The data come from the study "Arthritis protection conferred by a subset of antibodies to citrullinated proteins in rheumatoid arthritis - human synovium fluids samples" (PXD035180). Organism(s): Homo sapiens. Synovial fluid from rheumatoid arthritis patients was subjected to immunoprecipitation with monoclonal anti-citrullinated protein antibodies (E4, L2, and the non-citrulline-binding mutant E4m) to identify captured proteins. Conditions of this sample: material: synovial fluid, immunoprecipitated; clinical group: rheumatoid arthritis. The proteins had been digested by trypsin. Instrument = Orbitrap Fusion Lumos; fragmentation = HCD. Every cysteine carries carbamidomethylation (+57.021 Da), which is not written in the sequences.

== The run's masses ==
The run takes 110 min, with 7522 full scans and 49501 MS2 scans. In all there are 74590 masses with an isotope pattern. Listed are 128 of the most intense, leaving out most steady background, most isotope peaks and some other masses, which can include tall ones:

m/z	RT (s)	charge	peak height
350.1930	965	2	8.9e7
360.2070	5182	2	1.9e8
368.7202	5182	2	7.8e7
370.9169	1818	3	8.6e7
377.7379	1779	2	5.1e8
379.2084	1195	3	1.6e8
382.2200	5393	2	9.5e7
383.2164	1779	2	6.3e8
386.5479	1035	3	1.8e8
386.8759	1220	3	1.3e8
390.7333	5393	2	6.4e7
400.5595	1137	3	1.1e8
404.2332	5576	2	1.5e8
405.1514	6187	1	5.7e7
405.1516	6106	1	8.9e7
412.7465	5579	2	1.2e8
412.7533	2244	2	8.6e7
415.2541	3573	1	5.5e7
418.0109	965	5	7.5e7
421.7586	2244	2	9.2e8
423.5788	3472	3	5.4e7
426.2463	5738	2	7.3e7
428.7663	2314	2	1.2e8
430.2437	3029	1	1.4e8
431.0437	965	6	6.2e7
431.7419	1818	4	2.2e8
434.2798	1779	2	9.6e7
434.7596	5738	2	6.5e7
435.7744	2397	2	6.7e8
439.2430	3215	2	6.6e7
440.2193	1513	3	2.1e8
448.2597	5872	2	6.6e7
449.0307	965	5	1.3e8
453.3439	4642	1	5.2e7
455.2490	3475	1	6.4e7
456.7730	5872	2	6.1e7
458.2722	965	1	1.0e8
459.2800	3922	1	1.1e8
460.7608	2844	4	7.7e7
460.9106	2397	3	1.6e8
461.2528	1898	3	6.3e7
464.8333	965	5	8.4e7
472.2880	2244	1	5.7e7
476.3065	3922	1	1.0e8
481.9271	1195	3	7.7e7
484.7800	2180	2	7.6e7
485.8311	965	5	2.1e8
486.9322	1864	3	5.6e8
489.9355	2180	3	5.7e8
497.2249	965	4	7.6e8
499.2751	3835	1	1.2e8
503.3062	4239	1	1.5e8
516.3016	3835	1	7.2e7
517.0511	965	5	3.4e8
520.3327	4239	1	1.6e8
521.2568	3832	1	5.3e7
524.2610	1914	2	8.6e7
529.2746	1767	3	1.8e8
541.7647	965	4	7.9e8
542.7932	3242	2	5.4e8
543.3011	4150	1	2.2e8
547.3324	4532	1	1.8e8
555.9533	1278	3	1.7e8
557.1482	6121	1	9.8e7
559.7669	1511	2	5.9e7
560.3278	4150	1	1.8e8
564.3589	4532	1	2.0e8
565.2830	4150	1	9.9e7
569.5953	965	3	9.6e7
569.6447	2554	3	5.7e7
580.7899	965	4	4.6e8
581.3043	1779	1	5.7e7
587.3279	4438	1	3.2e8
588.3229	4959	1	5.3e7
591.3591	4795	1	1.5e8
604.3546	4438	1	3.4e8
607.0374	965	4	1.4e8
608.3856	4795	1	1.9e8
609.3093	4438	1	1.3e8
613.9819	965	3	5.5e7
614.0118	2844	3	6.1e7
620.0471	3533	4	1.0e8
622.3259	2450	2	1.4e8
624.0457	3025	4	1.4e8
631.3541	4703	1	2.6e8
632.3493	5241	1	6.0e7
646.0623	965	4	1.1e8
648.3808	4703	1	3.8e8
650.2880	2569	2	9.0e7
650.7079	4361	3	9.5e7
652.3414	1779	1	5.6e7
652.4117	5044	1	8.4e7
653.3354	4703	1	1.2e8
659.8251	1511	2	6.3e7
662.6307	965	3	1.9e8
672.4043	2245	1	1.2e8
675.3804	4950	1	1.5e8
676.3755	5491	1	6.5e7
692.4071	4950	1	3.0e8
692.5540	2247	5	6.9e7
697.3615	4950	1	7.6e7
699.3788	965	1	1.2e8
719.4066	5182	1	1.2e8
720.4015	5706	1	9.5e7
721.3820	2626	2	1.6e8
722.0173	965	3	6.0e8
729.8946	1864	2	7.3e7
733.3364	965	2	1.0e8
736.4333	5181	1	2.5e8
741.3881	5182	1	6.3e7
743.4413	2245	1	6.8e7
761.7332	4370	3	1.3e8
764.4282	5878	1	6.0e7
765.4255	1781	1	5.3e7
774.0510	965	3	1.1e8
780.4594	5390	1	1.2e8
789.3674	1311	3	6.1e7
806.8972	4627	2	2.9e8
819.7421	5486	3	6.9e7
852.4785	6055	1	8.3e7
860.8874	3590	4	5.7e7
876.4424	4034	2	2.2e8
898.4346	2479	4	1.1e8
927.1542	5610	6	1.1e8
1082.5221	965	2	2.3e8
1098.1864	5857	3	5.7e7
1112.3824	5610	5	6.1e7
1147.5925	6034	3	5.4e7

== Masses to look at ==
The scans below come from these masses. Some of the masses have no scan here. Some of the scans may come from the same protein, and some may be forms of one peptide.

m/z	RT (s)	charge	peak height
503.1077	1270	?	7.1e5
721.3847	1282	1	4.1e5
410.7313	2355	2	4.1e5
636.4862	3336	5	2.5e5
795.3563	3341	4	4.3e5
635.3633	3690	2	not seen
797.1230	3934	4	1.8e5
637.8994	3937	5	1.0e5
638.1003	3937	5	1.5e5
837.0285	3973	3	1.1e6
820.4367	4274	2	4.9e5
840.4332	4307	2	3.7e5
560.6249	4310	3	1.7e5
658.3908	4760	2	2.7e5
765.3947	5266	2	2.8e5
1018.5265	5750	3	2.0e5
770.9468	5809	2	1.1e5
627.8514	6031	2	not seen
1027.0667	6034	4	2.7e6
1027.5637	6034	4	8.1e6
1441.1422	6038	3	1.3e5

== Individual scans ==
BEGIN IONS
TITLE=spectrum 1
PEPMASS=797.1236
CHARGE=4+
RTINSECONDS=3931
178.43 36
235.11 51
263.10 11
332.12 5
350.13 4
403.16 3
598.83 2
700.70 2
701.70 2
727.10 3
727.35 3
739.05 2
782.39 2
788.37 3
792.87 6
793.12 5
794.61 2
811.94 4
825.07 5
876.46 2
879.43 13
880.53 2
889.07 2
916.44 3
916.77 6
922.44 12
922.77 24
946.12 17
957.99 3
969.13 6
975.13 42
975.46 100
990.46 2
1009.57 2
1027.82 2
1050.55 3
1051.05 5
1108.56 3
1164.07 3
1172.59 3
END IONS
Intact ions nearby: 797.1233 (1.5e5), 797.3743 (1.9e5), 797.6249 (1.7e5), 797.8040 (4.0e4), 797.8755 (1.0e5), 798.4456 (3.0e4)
Fragment annotation: 880.53 is y8 | 1009.57 is y9 | 811.94 is y14(2+) | 876.46 is y15(2+) | 957.99 is y16(2+) | 1050.55 is y18(2+) | 700.70 is y18(3+) | 1172.59 is y20(2+) | 825.07 is y21(3+) | 879.43 is y22(3+) | 922.44 is y23(3+) | 946.12 is y24(3+) | 975.13 is y25(3+) | 263.10 is b2 | 350.13 is b3 | 1164.07 is y20-NH3(2+) | 332.12 is b3-H2O | 403.16 is b4-H2O | 235.11 is a2 | 792.87 is prec-NH3(4+) | 793.12 is prec-NH3(4+) 13C | 922.77 is y23(3+) 13C | 975.46 is y25(3+) 13C | 1051.05 is y18(2+) 13C
Candidate peptides:
* DFSAEYEEDGKYEGLQEWEGKAHLNIK, probability 0.99

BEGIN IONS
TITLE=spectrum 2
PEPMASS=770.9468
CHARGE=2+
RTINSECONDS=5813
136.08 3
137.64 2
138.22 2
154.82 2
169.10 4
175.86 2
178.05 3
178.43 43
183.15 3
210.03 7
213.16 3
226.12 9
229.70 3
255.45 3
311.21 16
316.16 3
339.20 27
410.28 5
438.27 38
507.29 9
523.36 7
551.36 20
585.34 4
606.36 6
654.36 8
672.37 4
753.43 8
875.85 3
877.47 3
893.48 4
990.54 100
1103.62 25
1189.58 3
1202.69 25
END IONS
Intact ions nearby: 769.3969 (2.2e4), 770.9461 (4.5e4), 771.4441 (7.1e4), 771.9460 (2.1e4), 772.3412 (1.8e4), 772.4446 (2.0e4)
Fragment annotation: 893.48 is y8 | 990.54 is y9 | 1103.62 is y10 | 1202.69 is y11 | 169.10 is b2 | 226.12 is b3 | 339.20 is b4 | 438.27 is b5 | 551.36 is b6 | 311.21 is a4 | 410.28 is a5 | 523.36 is a6 | 213.16 is IV internal
Candidate peptides:
* PAGIVIPSFQALTAR, probability 0.90

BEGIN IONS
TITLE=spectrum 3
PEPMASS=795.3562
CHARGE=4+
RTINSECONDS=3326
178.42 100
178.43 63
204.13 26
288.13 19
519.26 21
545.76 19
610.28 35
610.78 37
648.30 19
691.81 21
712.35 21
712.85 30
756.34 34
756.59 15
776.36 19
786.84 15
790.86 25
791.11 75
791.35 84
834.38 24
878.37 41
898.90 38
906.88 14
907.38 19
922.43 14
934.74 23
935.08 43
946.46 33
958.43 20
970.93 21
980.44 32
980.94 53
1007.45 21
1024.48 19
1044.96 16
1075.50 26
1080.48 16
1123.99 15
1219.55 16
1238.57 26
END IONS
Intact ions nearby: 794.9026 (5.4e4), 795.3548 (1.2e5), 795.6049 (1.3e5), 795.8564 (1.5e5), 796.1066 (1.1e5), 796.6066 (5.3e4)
Fragment annotation: 204.13 is y2 | 519.26 is y4 | 648.30 is y5 | 776.36 is y6 | 946.46 is y8 | 1075.50 is y9 | 1238.57 is y10 | 712.35 is y12(2+) | 834.38 is y14(2+) | 898.90 is y15(2+) | 980.44 is y16(2+) | 1044.96 is y17(2+) | 1080.48 is y18(2+) | 1123.99 is y19(2+) | 934.74 is y23(3+) | 958.43 is y24(3+) | 1007.45 is y25(3+) | 545.76 is b10(2+) | 1219.55 is b11 | 610.28 is b11(2+) | 691.81 is b12(2+) | 756.34 is b13(2+) | 878.37 is b15(2+) | 906.88 is b16(2+) | 970.93 is b17(2+) | 610.78 is y10-H2O(2+) | 288.13 is b3-H2O | 790.86 is prec-H2O(4+) | 791.11 is prec-NH3(4+) | 712.85 is y12(2+) 13C | 791.35 is prec-NH3(4+) 13C | 907.38 is b16(2+) 13C | 935.08 is y23(3+) 13C | 980.94 is y16(2+) 13C
Candidate peptides:
* GTFAHRDFSAEYEEDGKYEGLQEWEGK, probability 0.99

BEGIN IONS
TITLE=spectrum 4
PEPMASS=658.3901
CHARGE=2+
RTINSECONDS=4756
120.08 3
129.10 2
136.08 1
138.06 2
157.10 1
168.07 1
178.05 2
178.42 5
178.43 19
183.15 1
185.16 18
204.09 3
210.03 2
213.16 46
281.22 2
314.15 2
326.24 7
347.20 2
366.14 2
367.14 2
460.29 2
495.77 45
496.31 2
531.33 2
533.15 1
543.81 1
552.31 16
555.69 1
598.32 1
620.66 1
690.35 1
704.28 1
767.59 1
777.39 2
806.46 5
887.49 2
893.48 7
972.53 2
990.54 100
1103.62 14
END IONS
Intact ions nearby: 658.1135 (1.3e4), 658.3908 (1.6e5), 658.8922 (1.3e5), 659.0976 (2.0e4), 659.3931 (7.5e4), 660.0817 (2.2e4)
Compared with scan 2, the neutral mass is about 225.11 Da lighter. Shared peaks include that scan's y8, y9 and y10. Moved by the same mass: scan 2's b5 to 213.16 (b2 here), b6 to 326.24 (b3 here).
Fragment annotation: 347.20 is y3 | 460.29 is y4 | 531.33 is y5 | 806.46 is y7 | 893.48 is y8 | 990.54 is y9 | 495.77 is y9(2+) | 1103.62 is y10 | 552.31 is y10(2+) | 213.16 is b2 | 326.24 is b3 | 972.53 is y9-H2O | 185.16 is a2 | 120.08 is immonium F
Candidate peptides:
* IVIPSFQALTAR, probability 0.99

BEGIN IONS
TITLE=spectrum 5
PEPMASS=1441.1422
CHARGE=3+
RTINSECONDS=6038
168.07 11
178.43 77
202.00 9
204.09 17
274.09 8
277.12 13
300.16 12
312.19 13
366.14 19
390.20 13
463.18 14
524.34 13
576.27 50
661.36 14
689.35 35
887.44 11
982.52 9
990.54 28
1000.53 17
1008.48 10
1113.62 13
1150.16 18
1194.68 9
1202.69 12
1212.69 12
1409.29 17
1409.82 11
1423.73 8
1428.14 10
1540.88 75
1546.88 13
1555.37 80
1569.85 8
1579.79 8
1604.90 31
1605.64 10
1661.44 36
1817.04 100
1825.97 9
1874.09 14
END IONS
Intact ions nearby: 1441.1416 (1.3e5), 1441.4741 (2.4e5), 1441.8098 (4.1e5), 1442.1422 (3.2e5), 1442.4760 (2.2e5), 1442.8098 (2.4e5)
Fragment annotation: 990.54 is y9 | 1202.69 is y11 | 1540.88 is y15 | 1150.16 is y22(2+) | 1555.37 is y29(2+) | 1604.90 is y30(2+) | 1661.44 is y31(2+) | 1817.04 is y34(2+) | 300.16 is b3 | 576.27 is b5 | 689.35 is b6 | 887.44 is b8 | 1000.53 is b9 | 1113.62 is b10 | 1212.69 is b11 | 982.52 is b9-H2O | 1194.68 is b11-H2O | 661.36 is a6 | 277.12 is FE internal | 312.19 is LPT internal | 390.20 is FEL internal | 463.18 is ADFE internal | 524.34 is PTIIV internal
Candidate peptides:
* IADFELPTIIVPEQTIEIPSIKFSVPAGIVIPSFQALTAR, probability 0.90

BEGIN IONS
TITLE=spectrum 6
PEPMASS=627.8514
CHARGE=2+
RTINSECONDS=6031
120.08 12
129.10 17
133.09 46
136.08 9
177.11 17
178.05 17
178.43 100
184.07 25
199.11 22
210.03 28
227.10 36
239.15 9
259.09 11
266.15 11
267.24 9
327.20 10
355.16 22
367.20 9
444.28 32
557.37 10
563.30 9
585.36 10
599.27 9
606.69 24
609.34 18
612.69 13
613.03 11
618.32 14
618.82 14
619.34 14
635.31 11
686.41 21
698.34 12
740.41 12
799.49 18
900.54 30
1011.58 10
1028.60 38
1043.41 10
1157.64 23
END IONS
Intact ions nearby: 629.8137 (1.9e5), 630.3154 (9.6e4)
Fragment annotation: 444.28 is y4 | 557.37 is y5 | 686.41 is y6 | 799.49 is y7 | 900.54 is y8 | 1028.60 is y9 | 1157.64 is y10 | 227.10 is b2 | 355.16 is b3 | 698.34 is b6 | 129.10 is y1-H2O | 1011.58 is y9-NH3 | 199.11 is a2 | 619.34 is prec-NH3(2+)
Candidate peptides:
* PEQTIEIPSIK, probability 0.99

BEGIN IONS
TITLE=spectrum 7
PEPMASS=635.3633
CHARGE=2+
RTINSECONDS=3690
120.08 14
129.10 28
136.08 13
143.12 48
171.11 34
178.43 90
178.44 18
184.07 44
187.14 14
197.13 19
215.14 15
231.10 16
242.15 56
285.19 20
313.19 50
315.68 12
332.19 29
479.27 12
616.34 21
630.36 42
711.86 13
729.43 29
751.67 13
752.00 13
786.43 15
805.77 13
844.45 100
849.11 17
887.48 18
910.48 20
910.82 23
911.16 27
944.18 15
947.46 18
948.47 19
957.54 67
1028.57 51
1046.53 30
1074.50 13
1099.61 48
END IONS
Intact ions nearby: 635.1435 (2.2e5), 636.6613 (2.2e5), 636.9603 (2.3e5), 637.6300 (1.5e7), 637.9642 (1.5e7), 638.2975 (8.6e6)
Fragment annotation: 332.19 is y3 | 616.34 is y6 | 729.43 is y7 | 844.45 is y8 | 957.54 is y9 | 479.27 is y9(2+) | 1028.57 is y10 | 1099.61 is y11 | 171.11 is b2 | 242.15 is b3 | 313.19 is b4 | 129.10 is y1-H2O | 143.12 is a2 | 285.19 is a4
Candidate peptides:
* GIAALDLNAVANK, probability 0.99

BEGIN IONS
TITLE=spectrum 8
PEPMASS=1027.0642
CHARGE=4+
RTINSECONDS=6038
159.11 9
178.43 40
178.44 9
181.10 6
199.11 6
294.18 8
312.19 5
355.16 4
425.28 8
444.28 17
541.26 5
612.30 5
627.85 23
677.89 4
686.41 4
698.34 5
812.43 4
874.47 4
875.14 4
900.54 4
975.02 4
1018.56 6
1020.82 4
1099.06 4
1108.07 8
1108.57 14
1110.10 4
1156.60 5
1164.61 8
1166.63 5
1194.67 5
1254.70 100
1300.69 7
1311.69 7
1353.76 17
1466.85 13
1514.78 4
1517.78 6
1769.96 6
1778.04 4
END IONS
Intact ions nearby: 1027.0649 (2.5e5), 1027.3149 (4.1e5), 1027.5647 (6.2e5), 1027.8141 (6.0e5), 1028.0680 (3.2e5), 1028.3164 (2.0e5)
Compared with scan 6, this peptide measures about 2850.54 Da heavier. The peaks in common include that scan's y4, y6 and y8.
Fragment annotation: 444.28 is y4 | 686.41 is y6 | 900.54 is y8 | 1254.70 is y11 | 627.85 is y11(2+) | 1353.76 is y12 | 1466.85 is y13 | 1778.04 is y16 | 1108.07 is b22(2+) | 1164.61 is b23(2+) | 541.26 is b6-H2O | 612.30 is b7-H2O | 1099.06 is b22-H2O(2+) | 1311.69 is b26-NH3(2+) | 159.11 is a2 | 181.10 is PT-H2O internal | 199.11 is PT internal | 294.18 is LPT-H2O internal | 312.19 is LPT internal | 355.16 is PEQ internal | 425.28 is LPTI internal | 698.34 is PEQTIE internal | 1108.57 is b22(2+) 13C
Candidate peptides:
* SVSDGIAALDLNAVANKIADFELPTIIVPEQTIEIPSIK, probability 0.60
* another sequence or form, probability 0.40

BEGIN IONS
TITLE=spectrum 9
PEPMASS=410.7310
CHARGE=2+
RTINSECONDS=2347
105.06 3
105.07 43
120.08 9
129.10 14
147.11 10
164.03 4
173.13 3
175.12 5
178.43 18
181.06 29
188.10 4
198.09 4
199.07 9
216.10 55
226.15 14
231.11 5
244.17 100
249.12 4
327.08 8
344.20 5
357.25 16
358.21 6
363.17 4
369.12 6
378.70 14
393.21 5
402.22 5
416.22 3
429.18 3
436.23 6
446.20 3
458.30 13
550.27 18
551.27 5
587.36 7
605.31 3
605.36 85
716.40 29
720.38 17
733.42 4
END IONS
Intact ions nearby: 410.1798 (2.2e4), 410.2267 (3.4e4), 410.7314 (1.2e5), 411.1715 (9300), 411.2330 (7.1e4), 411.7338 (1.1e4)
Fragment annotation: 147.11 is y1 | 244.17 is y2 | 357.25 is y3 | 458.30 is y4 | 605.36 is y5 | 733.42 is y6 | 216.10 is b2 | 363.17 is b3 | 129.10 is y1-H2O | 226.15 is y2-H2O | 587.36 is y5-H2O | 716.40 is y6-NH3 | 358.21 is y6-H2O(2+) | 198.09 is b2-H2O | 199.07 is b2-NH3 | 446.20 is b4-H2O | 188.10 is a2 | 402.22 is prec-NH3(2+) | 231.11 is FT-H2O internal | 249.12 is FT internal | 120.08 is immonium F
Candidate peptides:
* SQFTLPK, probability 0.99

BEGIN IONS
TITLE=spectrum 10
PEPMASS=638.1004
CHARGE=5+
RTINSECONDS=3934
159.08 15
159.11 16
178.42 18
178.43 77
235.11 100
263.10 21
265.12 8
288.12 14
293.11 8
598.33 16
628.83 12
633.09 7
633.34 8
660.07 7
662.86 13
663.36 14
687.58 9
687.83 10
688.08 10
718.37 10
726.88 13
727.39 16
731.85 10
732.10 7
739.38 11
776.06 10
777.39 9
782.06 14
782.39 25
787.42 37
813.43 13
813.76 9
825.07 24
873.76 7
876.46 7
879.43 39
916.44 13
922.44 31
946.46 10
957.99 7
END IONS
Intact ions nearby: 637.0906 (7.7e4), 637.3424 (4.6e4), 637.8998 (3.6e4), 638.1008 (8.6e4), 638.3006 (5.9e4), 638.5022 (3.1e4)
Fragment annotation: 598.33 is y10(2+) | 662.86 is y11(2+) | 726.88 is y12(2+) | 876.46 is y15(2+) | 957.99 is y16(2+) | 782.06 is y20(3+) | 825.07 is y21(3+) | 879.43 is y22(3+) | 922.44 is y23(3+) | 263.10 is b2 | 718.37 is y12-NH3(2+) | 235.11 is a2 | 159.08 is SA internal | 265.12 is EY-CO internal | 288.12 is SAE internal | 293.11 is EY internal | 663.36 is y11(2+) 13C | 727.39 is y12(2+) 13C | 782.39 is y20(3+) 13C
Candidate peptides:
* DFSAEYEEDGKYEGLQEWEGKAHLNIK with an M+1 precursor, probability 0.90

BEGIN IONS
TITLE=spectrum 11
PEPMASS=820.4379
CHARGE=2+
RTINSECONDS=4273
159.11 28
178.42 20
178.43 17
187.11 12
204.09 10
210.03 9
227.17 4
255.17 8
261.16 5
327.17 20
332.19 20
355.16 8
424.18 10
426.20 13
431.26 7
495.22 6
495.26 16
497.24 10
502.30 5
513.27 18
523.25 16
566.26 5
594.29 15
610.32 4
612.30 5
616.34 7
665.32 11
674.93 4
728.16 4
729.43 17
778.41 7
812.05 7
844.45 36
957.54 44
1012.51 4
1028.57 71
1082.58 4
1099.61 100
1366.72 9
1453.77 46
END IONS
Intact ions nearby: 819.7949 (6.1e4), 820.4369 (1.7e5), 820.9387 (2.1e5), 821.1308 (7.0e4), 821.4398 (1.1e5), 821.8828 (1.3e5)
Compared with scan 7, the neutral mass is about 370.15 Da heavier. Recurring here: scan 7's y3, y6, y7, y8, y9, y10 and y11. Shifted by that mass: that scan's b3 to 612.30 (b7 here).
Fragment annotation: 261.16 is y2 | 332.19 is y3 | 431.26 is y4 | 502.30 is y5 | 616.34 is y6 | 729.43 is y7 | 844.45 is y8 | 957.54 is y9 | 1028.57 is y10 | 1099.61 is y11 | 1366.72 is y14 | 1453.77 is y15 | 187.11 is b2 | 612.30 is b7 | 1082.58 is y11-NH3 | 523.25 is b6-H2O | 594.29 is b7-H2O | 665.32 is b8-H2O | 778.41 is b9-H2O | 159.11 is a2 | 355.16 is SD(-18.01)GI internal
Candidate peptides:
* SVSD(-18.01)GIAALDLNAVANK, probability 0.70
* SVS(-18.01)DGIAALDLNAVANK, probability 0.15
* another sequence or form, probability 0.15
Positional isomers that this scan does not fully resolve.

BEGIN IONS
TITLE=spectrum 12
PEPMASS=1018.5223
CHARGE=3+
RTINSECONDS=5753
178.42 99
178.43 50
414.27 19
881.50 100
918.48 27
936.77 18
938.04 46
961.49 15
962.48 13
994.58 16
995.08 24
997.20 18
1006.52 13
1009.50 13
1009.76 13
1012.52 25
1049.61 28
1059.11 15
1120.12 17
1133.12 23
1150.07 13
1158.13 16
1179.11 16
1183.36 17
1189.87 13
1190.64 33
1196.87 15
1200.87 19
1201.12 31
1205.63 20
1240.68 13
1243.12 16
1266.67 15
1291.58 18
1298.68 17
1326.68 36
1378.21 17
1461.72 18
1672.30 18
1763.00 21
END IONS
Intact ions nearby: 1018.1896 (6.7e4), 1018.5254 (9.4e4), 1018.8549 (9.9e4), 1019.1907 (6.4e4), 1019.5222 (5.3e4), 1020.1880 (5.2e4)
Fragment annotation: none
Candidate peptides: no peptide assigned

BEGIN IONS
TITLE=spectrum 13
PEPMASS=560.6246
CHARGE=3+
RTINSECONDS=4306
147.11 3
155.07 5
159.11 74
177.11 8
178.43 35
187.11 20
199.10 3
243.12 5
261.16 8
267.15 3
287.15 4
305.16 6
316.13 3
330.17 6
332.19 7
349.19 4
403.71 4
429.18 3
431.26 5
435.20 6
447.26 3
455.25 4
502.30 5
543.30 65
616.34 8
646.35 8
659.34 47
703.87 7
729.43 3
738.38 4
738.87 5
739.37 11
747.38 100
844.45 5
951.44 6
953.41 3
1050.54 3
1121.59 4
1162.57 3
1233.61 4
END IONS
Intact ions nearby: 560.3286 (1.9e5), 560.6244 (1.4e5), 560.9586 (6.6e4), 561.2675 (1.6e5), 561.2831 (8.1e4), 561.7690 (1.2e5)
Compared with scan 7, this peptide measures about 410.14 Da heavier. Recurring here: that scan's y3, y6 and y7.
Fragment annotation: 147.11 is y1 | 261.16 is y2 | 332.19 is y3 | 431.26 is y4 | 502.30 is y5 | 616.34 is y6 | 729.43 is y7 | 1121.59 is y11 | 646.35 is y13(2+) | 703.87 is y14(2+) | 747.38 is y15(2+) | 187.11 is b2 | 951.44 is b10 | 738.38 is y15-H2O(2+) | 738.87 is y15-NH3(2+) | 159.11 is a2
Candidate peptides:
* SVSDGIAALDLNAVANK, carrying a sodium ion in place of a proton (+21.982 Da) at an undetermined site, probability 0.90

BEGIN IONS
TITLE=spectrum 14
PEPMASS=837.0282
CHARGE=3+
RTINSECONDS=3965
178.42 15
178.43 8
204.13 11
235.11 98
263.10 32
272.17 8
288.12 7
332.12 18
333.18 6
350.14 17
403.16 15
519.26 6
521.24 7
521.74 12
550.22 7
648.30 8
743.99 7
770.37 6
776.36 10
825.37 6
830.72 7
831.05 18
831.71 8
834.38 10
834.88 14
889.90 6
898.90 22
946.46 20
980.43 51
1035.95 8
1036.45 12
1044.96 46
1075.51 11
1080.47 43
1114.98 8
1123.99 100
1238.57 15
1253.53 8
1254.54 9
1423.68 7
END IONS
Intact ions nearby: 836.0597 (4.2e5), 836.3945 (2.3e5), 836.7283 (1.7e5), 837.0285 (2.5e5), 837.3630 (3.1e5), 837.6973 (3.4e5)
Against scan 3, the neutral mass is about 669.33 Da lighter. Shared peaks include that scan's y9, y10, y14(2+), y15(2+), y16(2+), y17(2+), y18(2+) and y19(2+). Moved by the same mass: that scan's b11 to 550.22 (b5 here).
Fragment annotation: 204.13 is y2 | 333.18 is y3 | 519.26 is y4 | 648.30 is y5 | 776.36 is y6 | 946.46 is y8 | 1075.51 is y9 | 1238.57 is y10 | 1423.68 is y12 | 834.38 is y14(2+) | 898.90 is y15(2+) | 980.43 is y16(2+) | 1044.96 is y17(2+) | 1080.47 is y18(2+) | 1123.99 is y19(2+) | 263.10 is b2 | 350.14 is b3 | 550.22 is b5 | 825.37 is y14-H2O(2+) | 889.90 is y15-H2O(2+) | 1035.95 is y17-H2O(2+) | 1036.45 is y17-NH3(2+) | 1114.98 is y19-H2O(2+) | 332.12 is b3-H2O | 403.16 is b4-H2O | 235.11 is a2 | 288.12 is SAE internal | 834.88 is y14(2+) 13C
Candidate peptides:
* DFSAEYEEDGKYEGLQEWEGK, probability 0.99

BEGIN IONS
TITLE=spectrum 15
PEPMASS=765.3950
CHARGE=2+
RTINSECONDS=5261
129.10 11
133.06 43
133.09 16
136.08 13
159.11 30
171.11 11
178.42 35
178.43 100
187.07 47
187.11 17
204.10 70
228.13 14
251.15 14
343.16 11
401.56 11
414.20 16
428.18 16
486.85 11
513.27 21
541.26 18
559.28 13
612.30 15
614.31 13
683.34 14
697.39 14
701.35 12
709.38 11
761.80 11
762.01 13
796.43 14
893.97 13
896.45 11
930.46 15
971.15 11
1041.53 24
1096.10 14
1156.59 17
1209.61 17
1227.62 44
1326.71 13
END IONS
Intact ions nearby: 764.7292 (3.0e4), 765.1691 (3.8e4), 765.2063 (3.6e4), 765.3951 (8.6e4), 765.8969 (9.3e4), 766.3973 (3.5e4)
Fragment annotation: 133.06 is y1 | 204.10 is y2 | 187.11 is b2 | 559.28 is b6 | 701.35 is b8 | 1156.59 is b12 | 1227.62 is b13 | 187.07 is y2-NH3 | 428.18 is b5-H2O | 541.26 is b6-H2O | 612.30 is b7-H2O | 683.34 is b8-H2O | 796.43 is b9-H2O | 1209.61 is b13-H2O | 159.11 is a2 | 171.11 is GI internal | 228.13 is LN internal | 343.16 is DLN internal | 414.20 is DLNA internal
Candidate peptides:
* SVSDGIAALDLNAVAN, probability 0.90

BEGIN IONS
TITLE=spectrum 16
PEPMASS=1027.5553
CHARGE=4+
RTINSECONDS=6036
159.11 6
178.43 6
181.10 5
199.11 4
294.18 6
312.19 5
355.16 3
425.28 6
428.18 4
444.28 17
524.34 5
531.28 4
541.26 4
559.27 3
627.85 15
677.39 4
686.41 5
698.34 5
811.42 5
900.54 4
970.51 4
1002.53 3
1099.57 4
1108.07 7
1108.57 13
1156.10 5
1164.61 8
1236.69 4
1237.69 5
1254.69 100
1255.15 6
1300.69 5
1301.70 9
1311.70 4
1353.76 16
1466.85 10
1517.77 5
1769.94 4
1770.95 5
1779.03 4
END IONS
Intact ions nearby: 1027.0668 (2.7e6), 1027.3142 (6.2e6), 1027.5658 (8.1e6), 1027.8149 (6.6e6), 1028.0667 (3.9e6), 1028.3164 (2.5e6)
Fragment annotation: 444.28 is y4 | 686.41 is y6 | 900.54 is y8 | 1254.69 is y11 | 627.85 is y11(2+) | 1353.76 is y12 | 677.39 is y12(2+) | 1466.85 is y13 | 559.27 is b6 | 1108.07 is b22(2+) | 1164.61 is b23(2+) | 1236.69 is y11-H2O | 428.18 is b5-H2O | 541.26 is b6-H2O | 1156.10 is b23-NH3(2+) | 1255.15 is b25-NH3(2+) | 1311.70 is b26-NH3(2+) | 159.11 is a2 | 531.28 is a6 | 181.10 is PT-H2O internal | 199.11 is PT internal | 294.18 is LPT-H2O internal | 312.19 is LPT internal | 355.16 is PEQ internal | 425.28 is LPTI internal | 524.34 is PTIIV internal | 698.34 is PEQTIE internal | 1108.57 is b22(2+) 13C | 1237.69 is y11-H2O 13C
Candidate peptides:
* SVSDGIAALDLNAVANKIADFELPTIIVPEQTIEIPSIK with an M+2 precursor, probability 0.20
* SVSDGIAALDLN(+0.98)AVANKIADFELPTIIVPEQTIEIPSIK with an M+1 precursor, probability 0.20
* SVSDGIAALDLNAVAN(+0.98)KIADFELPTIIVPEQTIEIPSIK with an M+1 precursor, probability 0.20
* another sequence or form, probability 0.40
The 1 Da shift has two readings: isotope or deamidation.

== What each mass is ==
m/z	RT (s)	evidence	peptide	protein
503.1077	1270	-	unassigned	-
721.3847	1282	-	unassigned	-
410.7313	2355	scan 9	SQFTLPK	APOB
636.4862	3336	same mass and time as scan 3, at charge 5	GTFAHRDFSAEYEEDGKYEGLQEWEGK	APOB
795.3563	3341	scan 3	GTFAHRDFSAEYEEDGKYEGLQEWEGK	APOB
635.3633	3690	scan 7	GIAALDLNAVANK	APOB
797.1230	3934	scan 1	DFSAEYEEDGKYEGLQEWEGKAHLNIK	APOB
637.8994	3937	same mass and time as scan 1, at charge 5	DFSAEYEEDGKYEGLQEWEGKAHLNIK	APOB
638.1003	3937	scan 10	DFSAEYEEDGKYEGLQEWEGKAHLNIK with an M+1 precursor	APOB
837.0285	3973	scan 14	DFSAEYEEDGKYEGLQEWEGK	APOB
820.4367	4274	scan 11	SVSD(-18.01)GIAALDLNAVANK (site uncertain)	APOB
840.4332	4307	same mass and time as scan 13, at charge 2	SVSDGIAALDLNAVANK and a sodium ion in place of a proton (+21.982 Da), position not fixed by the fragments	APOB
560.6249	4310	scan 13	SVSDGIAALDLNAVANK, carrying a sodium ion in place of a proton (+21.982 Da) at an undetermined site	APOB
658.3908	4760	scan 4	IVIPSFQALTAR	APOB
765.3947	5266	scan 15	SVSDGIAALDLNAVAN	APOB
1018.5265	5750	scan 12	unassigned	-
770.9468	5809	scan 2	PAGIVIPSFQALTAR	APOB
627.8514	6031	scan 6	PEQTIEIPSIK	APOB
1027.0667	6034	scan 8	SVSDGIAALDLNAVANKIADFELPTIIVPEQTIEIPSIK (uncertain)	APOB, if the peptide is right
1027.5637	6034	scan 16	SVSDGIAALDLNAVANKIADFELPTIIVPEQTIEIPSIK with an M+2 precursor (only a guess)	APOB, if the peptide is right
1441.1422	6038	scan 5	IADFELPTIIVPEQTIEIPSIKFSVPAGIVIPSFQALTAR	APOB

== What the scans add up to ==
- Scans 1, 2, 3, 4, 5, 6, 7, 9, 10, 11, 13, 14 and 15: 11 peptides of Apolipoprotein B-100 (APOB, P04114). These scans cover residues 3823-3886 and 3947-3979 of its 4563 residues. Scans 8 and 16 may belong here too.